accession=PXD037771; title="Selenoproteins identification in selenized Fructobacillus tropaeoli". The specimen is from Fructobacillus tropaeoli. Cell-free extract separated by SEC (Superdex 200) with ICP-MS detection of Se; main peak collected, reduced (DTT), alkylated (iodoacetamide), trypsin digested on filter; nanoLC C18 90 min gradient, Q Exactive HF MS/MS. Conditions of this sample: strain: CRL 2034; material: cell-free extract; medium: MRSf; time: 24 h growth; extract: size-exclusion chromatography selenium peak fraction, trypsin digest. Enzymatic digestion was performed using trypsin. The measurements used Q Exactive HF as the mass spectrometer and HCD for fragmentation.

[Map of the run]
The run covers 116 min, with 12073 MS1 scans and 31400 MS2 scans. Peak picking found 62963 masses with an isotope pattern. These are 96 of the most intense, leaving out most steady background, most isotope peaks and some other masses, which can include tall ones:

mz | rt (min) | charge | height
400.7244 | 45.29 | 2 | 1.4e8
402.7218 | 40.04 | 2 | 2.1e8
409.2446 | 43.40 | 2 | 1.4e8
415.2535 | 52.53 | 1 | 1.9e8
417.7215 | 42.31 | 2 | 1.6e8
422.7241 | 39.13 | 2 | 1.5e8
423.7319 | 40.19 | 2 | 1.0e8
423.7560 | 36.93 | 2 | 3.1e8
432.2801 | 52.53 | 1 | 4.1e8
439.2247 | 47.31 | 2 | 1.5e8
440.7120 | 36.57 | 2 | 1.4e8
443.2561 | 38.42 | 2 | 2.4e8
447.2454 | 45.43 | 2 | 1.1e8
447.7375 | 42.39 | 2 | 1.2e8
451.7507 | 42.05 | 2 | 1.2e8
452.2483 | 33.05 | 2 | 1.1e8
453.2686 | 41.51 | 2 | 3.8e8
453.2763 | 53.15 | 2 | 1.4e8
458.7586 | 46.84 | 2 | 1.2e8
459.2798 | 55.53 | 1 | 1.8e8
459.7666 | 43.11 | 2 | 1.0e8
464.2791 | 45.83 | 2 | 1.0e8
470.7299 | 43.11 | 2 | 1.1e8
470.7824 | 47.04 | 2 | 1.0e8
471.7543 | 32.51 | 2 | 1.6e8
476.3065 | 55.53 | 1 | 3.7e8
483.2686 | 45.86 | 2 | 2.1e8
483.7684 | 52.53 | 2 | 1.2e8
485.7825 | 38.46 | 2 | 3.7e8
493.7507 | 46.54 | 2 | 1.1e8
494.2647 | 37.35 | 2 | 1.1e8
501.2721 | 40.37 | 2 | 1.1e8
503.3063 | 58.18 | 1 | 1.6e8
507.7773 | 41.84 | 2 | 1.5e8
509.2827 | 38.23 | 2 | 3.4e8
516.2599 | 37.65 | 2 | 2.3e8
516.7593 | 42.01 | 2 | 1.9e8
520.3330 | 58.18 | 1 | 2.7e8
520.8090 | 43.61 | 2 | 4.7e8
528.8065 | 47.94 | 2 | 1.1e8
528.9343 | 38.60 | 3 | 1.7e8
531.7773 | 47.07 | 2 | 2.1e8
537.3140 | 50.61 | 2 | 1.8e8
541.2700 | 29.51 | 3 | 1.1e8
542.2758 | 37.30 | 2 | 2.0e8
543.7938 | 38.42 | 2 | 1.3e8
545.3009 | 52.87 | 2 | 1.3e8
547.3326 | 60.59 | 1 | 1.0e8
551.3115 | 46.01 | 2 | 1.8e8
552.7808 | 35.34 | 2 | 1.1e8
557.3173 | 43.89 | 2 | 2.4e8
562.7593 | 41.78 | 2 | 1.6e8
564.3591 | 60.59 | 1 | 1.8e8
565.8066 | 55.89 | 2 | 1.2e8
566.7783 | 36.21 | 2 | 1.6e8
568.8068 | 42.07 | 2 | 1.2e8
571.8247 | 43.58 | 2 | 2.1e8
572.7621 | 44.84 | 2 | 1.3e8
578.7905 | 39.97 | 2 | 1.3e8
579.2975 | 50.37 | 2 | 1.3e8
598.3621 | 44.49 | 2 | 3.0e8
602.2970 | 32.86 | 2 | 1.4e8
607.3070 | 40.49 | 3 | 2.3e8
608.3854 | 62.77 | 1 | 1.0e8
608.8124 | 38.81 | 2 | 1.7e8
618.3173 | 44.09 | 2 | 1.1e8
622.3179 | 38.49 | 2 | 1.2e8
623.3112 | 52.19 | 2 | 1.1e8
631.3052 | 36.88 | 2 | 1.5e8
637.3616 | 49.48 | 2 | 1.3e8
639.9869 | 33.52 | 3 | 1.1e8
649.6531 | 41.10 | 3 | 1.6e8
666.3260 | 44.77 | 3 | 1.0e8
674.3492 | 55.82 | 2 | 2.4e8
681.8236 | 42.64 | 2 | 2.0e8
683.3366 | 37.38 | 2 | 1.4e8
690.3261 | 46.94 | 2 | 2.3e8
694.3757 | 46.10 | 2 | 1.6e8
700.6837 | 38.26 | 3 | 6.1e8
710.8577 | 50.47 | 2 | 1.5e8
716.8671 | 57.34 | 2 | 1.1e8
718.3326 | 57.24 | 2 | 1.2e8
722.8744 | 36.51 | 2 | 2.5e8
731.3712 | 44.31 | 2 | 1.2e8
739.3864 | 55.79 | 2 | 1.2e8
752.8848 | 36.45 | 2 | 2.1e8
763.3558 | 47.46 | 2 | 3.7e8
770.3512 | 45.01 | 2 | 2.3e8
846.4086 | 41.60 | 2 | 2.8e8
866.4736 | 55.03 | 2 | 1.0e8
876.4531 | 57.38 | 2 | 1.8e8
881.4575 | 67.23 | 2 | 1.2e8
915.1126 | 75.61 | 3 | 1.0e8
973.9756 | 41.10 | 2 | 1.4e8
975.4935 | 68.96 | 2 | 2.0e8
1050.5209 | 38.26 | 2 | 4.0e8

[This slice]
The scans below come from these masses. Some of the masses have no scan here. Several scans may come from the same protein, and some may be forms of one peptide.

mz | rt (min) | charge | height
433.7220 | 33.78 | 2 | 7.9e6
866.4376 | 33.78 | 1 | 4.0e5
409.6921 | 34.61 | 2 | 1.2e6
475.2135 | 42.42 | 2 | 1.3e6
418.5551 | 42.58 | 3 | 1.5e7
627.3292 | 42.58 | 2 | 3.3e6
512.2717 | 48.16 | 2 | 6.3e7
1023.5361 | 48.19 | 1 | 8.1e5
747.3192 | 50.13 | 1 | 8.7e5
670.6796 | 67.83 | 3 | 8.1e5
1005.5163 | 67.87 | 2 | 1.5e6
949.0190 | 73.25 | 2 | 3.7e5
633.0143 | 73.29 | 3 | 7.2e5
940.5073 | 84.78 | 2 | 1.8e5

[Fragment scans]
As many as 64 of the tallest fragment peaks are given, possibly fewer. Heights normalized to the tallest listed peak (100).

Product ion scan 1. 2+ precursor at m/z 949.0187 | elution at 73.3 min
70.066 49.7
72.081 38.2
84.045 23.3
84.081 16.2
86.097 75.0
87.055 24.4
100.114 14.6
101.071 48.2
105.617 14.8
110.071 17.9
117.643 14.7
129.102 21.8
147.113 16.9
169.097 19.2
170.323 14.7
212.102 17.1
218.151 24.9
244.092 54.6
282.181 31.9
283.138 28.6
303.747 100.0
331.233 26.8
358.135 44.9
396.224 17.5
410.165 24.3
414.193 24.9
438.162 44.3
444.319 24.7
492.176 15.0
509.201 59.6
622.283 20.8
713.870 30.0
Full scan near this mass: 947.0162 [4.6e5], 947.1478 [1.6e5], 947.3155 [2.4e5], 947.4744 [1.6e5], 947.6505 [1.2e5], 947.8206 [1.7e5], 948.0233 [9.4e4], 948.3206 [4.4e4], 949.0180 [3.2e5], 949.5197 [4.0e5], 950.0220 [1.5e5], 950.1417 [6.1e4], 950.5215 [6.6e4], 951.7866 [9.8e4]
Candidate: QDNPAIILADTSVDILAK, 0.90
Source protein: Phosphatidylethanolamine-binding protein (PEBP) family (PEBP) (FTRO_0080480, A0A3F3H4S0)
Annotation:
* 147.113 = y1
* 218.151 = y2
* 331.233 = y3
* 444.319 = y4
* 244.092 = b2
* 358.135 = b3
* 129.102 = y1-H2O
* 438.162 = b4-NH3
* 509.201 = b5-NH3
* 622.283 = b6-NH3
* 101.071 = a1
* 169.097 = internal PA
* 212.102 = internal NP
* 282.181 = internal PAI
* 283.138 = internal NPA
* 396.224 = internal NPAI
* 70.066 = imm(P)
* 72.081 = imm(V)
* 84.045 = imm(Q-NH3)
* 84.081 = imm(K-NH3)
* 86.097 = imm(L/I)
* 87.055 = imm(N)

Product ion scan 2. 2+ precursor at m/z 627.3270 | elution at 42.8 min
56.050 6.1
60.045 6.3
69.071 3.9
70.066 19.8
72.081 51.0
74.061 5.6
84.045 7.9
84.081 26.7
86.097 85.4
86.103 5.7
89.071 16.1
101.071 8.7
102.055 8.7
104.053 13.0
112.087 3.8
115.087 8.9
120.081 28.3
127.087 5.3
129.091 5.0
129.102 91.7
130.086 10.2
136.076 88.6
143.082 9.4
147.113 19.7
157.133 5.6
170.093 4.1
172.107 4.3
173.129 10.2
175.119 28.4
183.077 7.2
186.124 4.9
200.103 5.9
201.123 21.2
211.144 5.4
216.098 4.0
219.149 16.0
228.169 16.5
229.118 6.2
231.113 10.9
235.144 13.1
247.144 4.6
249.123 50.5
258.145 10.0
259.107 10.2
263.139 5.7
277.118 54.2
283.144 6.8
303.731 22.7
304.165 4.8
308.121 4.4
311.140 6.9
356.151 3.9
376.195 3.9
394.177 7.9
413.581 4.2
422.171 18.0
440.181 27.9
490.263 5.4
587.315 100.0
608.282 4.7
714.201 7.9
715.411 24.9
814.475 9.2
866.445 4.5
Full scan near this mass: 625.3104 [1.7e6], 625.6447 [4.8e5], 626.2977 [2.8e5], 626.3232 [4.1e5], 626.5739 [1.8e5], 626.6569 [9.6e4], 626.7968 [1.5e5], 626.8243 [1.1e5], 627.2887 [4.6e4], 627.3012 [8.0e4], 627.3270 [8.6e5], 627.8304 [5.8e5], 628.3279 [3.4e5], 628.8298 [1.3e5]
Candidate: EFYVKPSVER, 0.90
Source protein: Small ribosomal subunit protein bS21 (rpsU, A0A3F3H7C2)
Annotation:
* 175.119 = y1
* 304.165 = y2
* 490.263 = y4
* 587.315 = y5
* 715.411 = y6
* 814.475 = y7
* 277.118 = b2
* 440.181 = b3
* 259.107 = b2-H2O
* 422.171 = b3-H2O
* 102.055 = a1
* 249.123 = a2
* 201.123 = internal VE-CO
* 228.169 = internal VK
* 229.118 = internal VE
* 235.144 = internal YV-CO
* 263.139 = internal YV
* 283.144 = internal FY-CO
* 311.140 = internal FY
* 60.045 = imm(S)
* 70.066 = imm(P)
* 72.081 = imm(V)
* 84.045 = imm(E-H2O)
* 84.081 = imm(K-NH3)
* 112.087 = imm(R-NH3)
* 120.081 = imm(F)
* 136.076 = imm(Y)

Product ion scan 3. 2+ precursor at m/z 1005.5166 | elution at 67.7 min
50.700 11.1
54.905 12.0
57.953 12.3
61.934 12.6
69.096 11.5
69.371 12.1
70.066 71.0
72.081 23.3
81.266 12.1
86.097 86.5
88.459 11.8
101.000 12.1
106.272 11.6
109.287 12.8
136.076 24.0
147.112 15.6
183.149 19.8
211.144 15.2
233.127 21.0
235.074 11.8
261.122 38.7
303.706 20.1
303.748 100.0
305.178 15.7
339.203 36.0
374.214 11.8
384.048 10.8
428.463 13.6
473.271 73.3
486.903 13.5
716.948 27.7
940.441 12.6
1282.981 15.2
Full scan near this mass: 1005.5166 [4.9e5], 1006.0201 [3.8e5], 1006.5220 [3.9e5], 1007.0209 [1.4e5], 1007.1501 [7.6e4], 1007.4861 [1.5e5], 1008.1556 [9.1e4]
Candidate: YPIQSFPFEVTDLPAGTK, 0.90
Source protein: Phosphatidylethanolamine-binding protein (PEBP) family (PEBP) (FTRO_0080480, A0A3F3H4S0)
Annotation:
* 147.112 = y1
* 305.178 = y3
* 473.271 = y5
* 261.122 = b2
* 233.127 = a2
* 183.149 = internal PI-CO
* 211.144 = internal PI
* 339.203 = internal PIQ
* 70.066 = imm(P)
* 72.081 = imm(V)
* 86.097 = imm(L/I)
* 136.076 = imm(Y)

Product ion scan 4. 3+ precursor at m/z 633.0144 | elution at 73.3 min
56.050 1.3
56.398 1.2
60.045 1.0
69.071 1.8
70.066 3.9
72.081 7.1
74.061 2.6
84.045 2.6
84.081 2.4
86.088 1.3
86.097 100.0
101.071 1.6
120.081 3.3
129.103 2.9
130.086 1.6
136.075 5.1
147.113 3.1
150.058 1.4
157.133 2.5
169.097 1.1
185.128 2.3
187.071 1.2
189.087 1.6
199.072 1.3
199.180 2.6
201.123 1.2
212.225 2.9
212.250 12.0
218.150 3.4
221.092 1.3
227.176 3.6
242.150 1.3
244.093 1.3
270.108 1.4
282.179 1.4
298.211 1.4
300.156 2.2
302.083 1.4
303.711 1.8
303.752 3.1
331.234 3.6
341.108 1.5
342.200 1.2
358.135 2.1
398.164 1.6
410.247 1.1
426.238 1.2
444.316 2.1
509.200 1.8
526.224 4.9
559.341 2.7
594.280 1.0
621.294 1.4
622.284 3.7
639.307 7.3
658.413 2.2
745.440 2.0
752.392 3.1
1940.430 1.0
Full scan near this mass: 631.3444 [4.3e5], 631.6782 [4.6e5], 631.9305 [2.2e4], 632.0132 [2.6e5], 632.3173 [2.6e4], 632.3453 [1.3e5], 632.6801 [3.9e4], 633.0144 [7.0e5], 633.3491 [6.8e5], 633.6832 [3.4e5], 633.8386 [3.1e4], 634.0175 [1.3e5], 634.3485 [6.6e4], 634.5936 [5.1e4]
Same neutral mass as scan 1, at another charge and at about the same time. Shared peaks include scan 1's b2, b3, y1, y2, y3 and y4.
Candidate: QDNPAIILADTSVDILAK, 0.99
Source protein: Phosphatidylethanolamine-binding protein (PEBP) family (PEBP) (FTRO_0080480, A0A3F3H4S0)
Annotation:
* 147.113 = y1
* 74.061 = y1^2+
* 218.150 = y2
* 331.234 = y3
* 444.316 = y4
* 559.341 = y5
* 658.413 = y6
* 745.440 = y7
* 244.093 = b2
* 358.135 = b3
* 526.224 = b5
* 639.307 = b6
* 752.392 = b7
* 129.103 = y1-H2O
* 130.086 = y1-NH3
* 201.123 = y2-NH3
* 341.108 = b3-NH3
* 509.200 = b5-NH3
* 621.294 = b6-H2O
* 622.284 = b6-NH3
* 101.071 = a1
* 157.133 = internal AI-CO
* 169.097 = internal PA
* 185.128 = internal AI
* 187.071 = internal AD
* 189.087 = internal TS
* 199.180 = internal II-CO
* 227.176 = internal II
* 282.179 = internal PAI
* 298.211 = internal AII
* 300.156 = internal LAD
* 342.200 = internal DIL
* 398.164 = internal DNPA
* 60.045 = imm(S)
* 70.066 = imm(P)
* 72.081 = imm(V)
* 84.045 = imm(Q-NH3)
* 84.081 = imm(K-NH3)
* 86.097 = imm(L/I)

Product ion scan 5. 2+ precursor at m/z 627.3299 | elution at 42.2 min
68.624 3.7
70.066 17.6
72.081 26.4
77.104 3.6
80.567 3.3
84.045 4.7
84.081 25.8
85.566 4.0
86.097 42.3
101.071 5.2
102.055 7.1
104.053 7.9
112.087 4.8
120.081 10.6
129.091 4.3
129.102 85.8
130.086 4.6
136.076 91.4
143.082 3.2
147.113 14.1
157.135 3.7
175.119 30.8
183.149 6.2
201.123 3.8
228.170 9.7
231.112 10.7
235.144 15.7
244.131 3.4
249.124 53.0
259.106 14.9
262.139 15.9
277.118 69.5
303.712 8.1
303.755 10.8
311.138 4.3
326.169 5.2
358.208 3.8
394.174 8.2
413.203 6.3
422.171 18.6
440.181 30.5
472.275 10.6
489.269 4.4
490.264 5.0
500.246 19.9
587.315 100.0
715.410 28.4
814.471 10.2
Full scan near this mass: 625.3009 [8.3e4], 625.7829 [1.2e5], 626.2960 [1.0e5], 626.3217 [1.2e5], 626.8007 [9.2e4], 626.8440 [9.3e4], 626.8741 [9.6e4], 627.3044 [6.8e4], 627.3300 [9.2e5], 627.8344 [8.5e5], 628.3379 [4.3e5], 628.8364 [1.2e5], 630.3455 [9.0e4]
Same precursor as scan 2. Shared peaks include that scan's b2, b3, y1, y4, y5, y6 and y7.
Candidate: EFYVKPSVER, 0.99
Source protein: Small ribosomal subunit protein bS21 (rpsU, A0A3F3H7C2)
Annotation:
* 175.119 = y1
* 490.264 = y4
* 587.315 = y5
* 715.410 = y6
* 358.208 = y6^2+
* 814.471 = y7
* 489.269 = y8^2+
* 277.118 = b2
* 440.181 = b3
* 259.106 = b2-H2O
* 422.171 = b3-H2O
* 102.055 = a1
* 249.124 = a2
* 228.170 = internal VK
* 311.138 = internal FY
* 413.203 = internal PSVE
* 70.066 = imm(P)
* 72.081 = imm(V)
* 84.045 = imm(E-H2O)
* 84.081 = imm(K-NH3)
* 112.087 = imm(R-NH3)
* 120.081 = imm(F)
* 136.076 = imm(Y)

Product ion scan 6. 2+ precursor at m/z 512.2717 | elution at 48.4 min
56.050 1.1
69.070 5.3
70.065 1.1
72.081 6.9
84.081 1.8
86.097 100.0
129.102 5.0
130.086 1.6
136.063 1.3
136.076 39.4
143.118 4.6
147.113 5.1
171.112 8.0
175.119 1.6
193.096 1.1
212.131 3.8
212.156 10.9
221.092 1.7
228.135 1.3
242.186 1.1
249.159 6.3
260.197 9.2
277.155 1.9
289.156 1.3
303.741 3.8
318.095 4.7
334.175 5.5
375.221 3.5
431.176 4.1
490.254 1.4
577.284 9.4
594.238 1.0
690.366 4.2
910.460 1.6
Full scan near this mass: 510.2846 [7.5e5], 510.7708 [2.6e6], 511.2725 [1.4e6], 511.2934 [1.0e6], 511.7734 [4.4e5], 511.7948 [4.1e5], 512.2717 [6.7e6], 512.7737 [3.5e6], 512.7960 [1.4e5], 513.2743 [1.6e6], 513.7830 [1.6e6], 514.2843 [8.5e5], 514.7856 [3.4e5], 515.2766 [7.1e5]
Candidate: IGYISDDIK, 0.99
Source protein: Glucose uptake protein GlcU (GlcU) (FTRO_0031510, A0A3F3HEC7)
Annotation:
* 147.113 = y1
* 260.197 = y2
* 375.221 = y3
* 490.254 = y4
* 577.284 = y5
* 690.366 = y6
* 910.460 = y8
* 171.112 = b2
* 334.175 = b3
* 129.102 = y1-H2O
* 130.086 = y1-NH3
* 242.186 = y2-H2O
* 143.118 = a2
* 193.096 = internal GY-CO
* 221.092 = internal GY
* 249.159 = internal YI-CO
* 277.155 = internal YI
* 318.095 = internal SDD
* 431.176 = internal ISDD
* 84.081 = imm(K-NH3)
* 86.097 = imm(L/I)
* 136.076 = imm(Y)

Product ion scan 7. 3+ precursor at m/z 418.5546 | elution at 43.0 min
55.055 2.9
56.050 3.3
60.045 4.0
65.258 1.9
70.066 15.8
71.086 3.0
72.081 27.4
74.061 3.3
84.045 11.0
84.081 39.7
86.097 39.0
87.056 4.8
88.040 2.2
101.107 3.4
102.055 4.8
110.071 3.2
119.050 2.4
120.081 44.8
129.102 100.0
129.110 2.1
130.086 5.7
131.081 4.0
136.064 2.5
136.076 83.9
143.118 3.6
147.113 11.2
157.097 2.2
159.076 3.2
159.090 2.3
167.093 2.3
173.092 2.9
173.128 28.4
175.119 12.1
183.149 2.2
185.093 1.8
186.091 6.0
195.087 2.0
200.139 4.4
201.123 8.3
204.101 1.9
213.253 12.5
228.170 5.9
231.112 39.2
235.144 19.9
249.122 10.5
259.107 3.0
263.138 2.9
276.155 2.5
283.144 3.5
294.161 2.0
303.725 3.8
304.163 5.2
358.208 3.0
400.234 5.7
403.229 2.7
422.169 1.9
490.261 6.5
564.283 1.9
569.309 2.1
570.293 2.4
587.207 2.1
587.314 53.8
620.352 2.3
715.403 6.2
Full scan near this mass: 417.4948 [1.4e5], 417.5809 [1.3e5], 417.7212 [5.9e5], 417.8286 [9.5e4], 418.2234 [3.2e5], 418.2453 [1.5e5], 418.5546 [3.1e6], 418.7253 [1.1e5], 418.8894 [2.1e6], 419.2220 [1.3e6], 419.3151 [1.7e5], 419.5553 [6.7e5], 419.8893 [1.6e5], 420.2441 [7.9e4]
Same neutral mass as scan 2, at another charge and at about the same time. Recurring here: scan 2's y1, y2, y4, y5 and y6.
Candidate: EFYVKPSVER, 0.99
Source protein: Small ribosomal subunit protein bS21 (rpsU, A0A3F3H7C2)
Annotation:
* 175.119 = y1
* 304.163 = y2
* 403.229 = y3
* 490.261 = y4
* 587.314 = y5
* 294.161 = y5^2+
* 715.403 = y6
* 358.208 = y6^2+
* 569.309 = y5-H2O
* 570.293 = y5-NH3
* 259.107 = b2-H2O
* 422.169 = b3-H2O
* 102.055 = a1
* 249.122 = a2
* 157.097 = internal PS-CO
* 185.093 = internal PS
* 228.170 = internal VK
* 235.144 = internal YV-CO
* 263.138 = internal YV
* 60.045 = imm(S)
* 70.066 = imm(P)
* 72.081 = imm(V)
* 84.045 = imm(E-H2O)
* 84.081 = imm(K-NH3)
* 101.107 = imm(K)
* 120.081 = imm(F)
* 136.076 = imm(Y)

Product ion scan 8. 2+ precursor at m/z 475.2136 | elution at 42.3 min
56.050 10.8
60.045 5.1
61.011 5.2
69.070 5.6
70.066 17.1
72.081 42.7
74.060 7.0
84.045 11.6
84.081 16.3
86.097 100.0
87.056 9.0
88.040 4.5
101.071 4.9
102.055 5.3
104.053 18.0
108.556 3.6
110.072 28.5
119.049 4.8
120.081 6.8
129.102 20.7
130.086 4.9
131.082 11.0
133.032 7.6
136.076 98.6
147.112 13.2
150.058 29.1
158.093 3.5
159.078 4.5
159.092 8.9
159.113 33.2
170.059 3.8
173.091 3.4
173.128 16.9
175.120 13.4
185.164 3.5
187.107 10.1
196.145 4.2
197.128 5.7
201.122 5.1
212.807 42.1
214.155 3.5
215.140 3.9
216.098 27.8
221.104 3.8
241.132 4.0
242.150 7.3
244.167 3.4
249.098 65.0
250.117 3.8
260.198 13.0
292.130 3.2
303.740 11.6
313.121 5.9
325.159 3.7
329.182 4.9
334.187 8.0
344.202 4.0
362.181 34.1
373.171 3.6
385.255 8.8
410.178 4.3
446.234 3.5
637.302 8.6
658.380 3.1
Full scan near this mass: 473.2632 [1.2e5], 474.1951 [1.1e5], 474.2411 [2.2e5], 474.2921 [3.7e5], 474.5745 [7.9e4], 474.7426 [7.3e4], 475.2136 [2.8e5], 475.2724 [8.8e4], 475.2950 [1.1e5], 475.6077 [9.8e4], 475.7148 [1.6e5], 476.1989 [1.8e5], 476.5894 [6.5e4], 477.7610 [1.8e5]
Candidate: SAGHGLNYM, 0.40
Source protein: Glucose uptake protein GlcU (GlcU) (FTRO_0031510, A0A3F3HEC7), if the peptide is right
Annotation:
* 150.058 = y1
* 313.121 = y2
* 159.078 = b2
* 216.098 = b3
* 410.178 = b5
* 637.302 = b7
* 60.045 = a1
* 131.082 = a2
* 86.097 = imm(L/I)
* 87.056 = imm(N)
* 104.053 = imm(M)
* 110.072 = imm(H)
* 136.076 = imm(Y)

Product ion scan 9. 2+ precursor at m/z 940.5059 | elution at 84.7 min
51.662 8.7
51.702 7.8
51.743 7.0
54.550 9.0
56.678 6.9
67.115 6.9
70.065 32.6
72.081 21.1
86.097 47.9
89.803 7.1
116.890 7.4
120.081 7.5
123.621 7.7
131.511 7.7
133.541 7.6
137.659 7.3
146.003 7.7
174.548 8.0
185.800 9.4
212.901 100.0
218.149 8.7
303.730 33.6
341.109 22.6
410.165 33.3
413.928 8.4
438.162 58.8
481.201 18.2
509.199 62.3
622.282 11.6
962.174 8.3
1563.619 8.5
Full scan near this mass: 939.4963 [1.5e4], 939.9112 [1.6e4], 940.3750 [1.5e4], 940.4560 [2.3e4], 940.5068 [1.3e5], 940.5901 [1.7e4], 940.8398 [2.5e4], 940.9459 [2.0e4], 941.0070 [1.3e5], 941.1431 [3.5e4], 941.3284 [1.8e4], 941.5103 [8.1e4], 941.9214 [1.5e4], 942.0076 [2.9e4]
Against scan 4, the neutral mass is about 17.02 Da lighter. The peaks in common include scan 4's y2. Moved by the same mass: scan 4's b3 to 341.109, b5 to 509.199, b6 to 622.282.
Candidate: (pyro)-QDNPAIILADTSVDILAK, 0.90
Source protein: Phosphatidylethanolamine-binding protein (PEBP) family (PEBP) (FTRO_0080480, A0A3F3H4S0)
Annotation:
* 218.149 = y2
* 341.109 = b3
* 438.162 = b4
* 509.199 = b5
* 622.282 = b6
* 410.165 = a4
* 481.201 = a5
* 70.065 = imm(P)
* 72.081 = imm(V)
* 86.097 = imm(L/I)

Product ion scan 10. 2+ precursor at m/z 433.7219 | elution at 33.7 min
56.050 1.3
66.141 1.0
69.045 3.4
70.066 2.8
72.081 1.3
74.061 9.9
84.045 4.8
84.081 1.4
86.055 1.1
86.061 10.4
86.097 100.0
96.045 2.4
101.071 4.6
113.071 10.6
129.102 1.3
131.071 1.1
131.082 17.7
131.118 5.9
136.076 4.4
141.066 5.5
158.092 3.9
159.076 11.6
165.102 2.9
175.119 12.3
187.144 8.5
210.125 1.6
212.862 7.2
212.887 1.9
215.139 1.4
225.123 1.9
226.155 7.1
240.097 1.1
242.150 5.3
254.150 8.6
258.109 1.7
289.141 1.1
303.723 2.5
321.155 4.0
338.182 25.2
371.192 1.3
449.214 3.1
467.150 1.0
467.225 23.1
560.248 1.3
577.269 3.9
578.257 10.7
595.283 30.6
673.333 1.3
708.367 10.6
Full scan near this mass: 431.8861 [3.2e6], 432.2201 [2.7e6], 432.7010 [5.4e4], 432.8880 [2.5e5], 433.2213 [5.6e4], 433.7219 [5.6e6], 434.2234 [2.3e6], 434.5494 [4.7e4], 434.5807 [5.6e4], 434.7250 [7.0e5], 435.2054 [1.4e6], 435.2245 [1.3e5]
Candidate: GTLQEYR, 0.99
Source protein: Small ribosomal subunit protein bS21 (rpsU, A0A3F3H7C2)
Annotation:
* 175.119 = y1
* 338.182 = y2
* 467.225 = y3
* 595.283 = y4
* 708.367 = y5
* 159.076 = b2
* 158.092 = y1-NH3
* 321.155 = y2-NH3
* 449.214 = y3-H2O
* 577.269 = y4-H2O
* 578.257 = y4-NH3
* 289.141 = y4-H2O^2+
* 141.066 = b2-H2O
* 254.150 = b3-H2O
* 131.082 = a2
* 187.144 = internal TL-CO
* 215.139 = internal TL
* 240.097 = internal QE-H2O
* 242.150 = internal LQ
* 258.109 = internal QE
* 371.192 = internal LQE
* 74.061 = imm(T)
* 84.045 = imm(E-H2O)
* 86.097 = imm(L/I)
* 101.071 = imm(Q)
* 136.076 = imm(Y)

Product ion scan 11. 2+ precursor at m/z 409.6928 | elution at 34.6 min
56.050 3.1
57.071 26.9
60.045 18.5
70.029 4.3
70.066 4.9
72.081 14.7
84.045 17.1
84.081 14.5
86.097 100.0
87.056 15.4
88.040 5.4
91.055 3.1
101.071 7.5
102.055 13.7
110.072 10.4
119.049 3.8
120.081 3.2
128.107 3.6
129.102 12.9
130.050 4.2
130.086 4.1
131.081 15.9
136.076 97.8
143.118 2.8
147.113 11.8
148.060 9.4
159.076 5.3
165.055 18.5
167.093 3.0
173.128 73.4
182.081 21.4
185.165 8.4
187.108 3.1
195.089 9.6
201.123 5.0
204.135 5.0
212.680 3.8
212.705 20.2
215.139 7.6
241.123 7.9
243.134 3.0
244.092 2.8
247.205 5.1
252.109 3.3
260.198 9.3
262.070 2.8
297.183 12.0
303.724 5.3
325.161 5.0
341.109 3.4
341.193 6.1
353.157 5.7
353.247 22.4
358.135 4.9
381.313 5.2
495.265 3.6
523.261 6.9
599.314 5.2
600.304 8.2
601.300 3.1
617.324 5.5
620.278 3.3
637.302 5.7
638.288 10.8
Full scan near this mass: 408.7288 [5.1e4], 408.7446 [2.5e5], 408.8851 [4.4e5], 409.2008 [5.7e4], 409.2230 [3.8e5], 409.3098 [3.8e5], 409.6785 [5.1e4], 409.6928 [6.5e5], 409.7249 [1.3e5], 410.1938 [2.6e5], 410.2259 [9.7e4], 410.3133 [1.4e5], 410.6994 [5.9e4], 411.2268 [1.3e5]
Candidate: SAGHGLNY, 0.50
Source protein: Glucose uptake protein GlcU (GlcU) (FTRO_0031510, A0A3F3HEC7), if the peptide is right
Annotation:
* 182.081 = y1
* 159.076 = b2
* 353.157 = b4
* 523.261 = b6
* 637.302 = b7
* 620.278 = b7-NH3
* 60.045 = a1
* 131.081 = a2
* 325.161 = a4
* 495.265 = a6
* 252.109 = internal GHG
* 86.097 = imm(L/I)
* 87.056 = imm(N)
* 110.072 = imm(H)
* 136.076 = imm(Y)

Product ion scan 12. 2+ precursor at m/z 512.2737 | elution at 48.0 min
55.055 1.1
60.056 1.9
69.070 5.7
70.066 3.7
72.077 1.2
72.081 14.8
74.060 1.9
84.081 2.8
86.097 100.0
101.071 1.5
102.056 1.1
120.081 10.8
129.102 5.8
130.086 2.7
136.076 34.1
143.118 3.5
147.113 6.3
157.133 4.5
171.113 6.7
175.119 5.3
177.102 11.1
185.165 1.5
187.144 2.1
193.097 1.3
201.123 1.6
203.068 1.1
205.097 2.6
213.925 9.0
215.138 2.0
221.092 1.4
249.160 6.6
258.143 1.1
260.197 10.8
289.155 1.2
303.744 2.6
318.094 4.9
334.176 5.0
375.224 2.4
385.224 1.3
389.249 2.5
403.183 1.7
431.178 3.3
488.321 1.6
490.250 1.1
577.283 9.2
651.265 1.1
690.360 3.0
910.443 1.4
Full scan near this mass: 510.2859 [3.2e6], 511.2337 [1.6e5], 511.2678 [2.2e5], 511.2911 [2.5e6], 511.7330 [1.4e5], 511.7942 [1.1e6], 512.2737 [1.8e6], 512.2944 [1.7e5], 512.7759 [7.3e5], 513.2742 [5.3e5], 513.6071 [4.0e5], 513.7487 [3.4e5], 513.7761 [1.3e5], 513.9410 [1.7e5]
The same precursor as scan 6 and at about the same time. The peaks in common include that scan's b3, y1, y2, y3, y4, y5, y6 and y8.
Candidate: IGYISDDIK, 0.99
Source protein: Glucose uptake protein GlcU (GlcU) (FTRO_0031510, A0A3F3HEC7)
Annotation:
* 147.113 = y1
* 260.197 = y2
* 375.224 = y3
* 490.250 = y4
* 577.283 = y5
* 690.360 = y6
* 910.443 = y8
* 171.113 = b2
* 334.176 = b3
* 129.102 = y1-H2O
* 130.086 = y1-NH3
* 143.118 = a2
* 193.097 = internal GY-CO
* 201.123 = internal IS
* 203.068 = internal SD
* 221.092 = internal GY
* 318.094 = internal SDD
* 431.178 = internal ISDD
* 84.081 = imm(K-NH3)
* 86.097 = imm(L/I)
* 136.076 = imm(Y)

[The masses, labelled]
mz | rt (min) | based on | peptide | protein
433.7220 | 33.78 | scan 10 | GTLQEYR | rpsU
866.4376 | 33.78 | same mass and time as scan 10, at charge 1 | GTLQEYR | rpsU
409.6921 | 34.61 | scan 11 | SAGHGLNY (only a guess) | Glucose uptake protein GlcU (GlcU) (A0A3F3HEC7), if the peptide is right
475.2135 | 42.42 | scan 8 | SAGHGLNYM (only a guess) | Glucose uptake protein GlcU (GlcU) (A0A3F3HEC7), if the peptide is right
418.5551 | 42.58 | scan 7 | EFYVKPSVER | rpsU
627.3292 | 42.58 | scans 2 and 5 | EFYVKPSVER | rpsU
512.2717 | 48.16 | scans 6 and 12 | IGYISDDIK | Glucose uptake protein GlcU (GlcU) (A0A3F3HEC7)
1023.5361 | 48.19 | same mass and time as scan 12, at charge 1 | IGYISDDIK | Glucose uptake protein GlcU (GlcU) (A0A3F3HEC7)
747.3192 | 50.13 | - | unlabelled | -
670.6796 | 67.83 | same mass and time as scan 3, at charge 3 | YPIQSFPFEVTDLPAGTK | Phosphatidylethanolamine-binding protein (PEBP) family (PEBP) (A0A3F3H4S0)
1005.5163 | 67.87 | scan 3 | YPIQSFPFEVTDLPAGTK | Phosphatidylethanolamine-binding protein (PEBP) family (PEBP) (A0A3F3H4S0)
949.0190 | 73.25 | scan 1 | QDNPAIILADTSVDILAK | Phosphatidylethanolamine-binding protein (PEBP) family (PEBP) (A0A3F3H4S0)
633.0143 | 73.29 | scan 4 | QDNPAIILADTSVDILAK | Phosphatidylethanolamine-binding protein (PEBP) family (PEBP) (A0A3F3H4S0)
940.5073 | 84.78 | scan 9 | (pyro)-QDNPAIILADTSVDILAK | Phosphatidylethanolamine-binding protein (PEBP) family (PEBP) (A0A3F3H4S0)

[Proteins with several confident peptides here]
- Scans 1, 3, 4 and 9: 2 peptides of Phosphatidylethanolamine-binding protein (PEBP) family (PEBP) (FTRO_0080480, A0A3F3H4S0). These scans cover residues 29-46 and 164-181 of its 182 residues.
- Scans 2, 5, 7 and 10: 2 peptides of Small ribosomal subunit protein bS21 (rpsU, A0A3F3H7C2). These scans cover residues 27-33 and 36-45 of its 62 residues.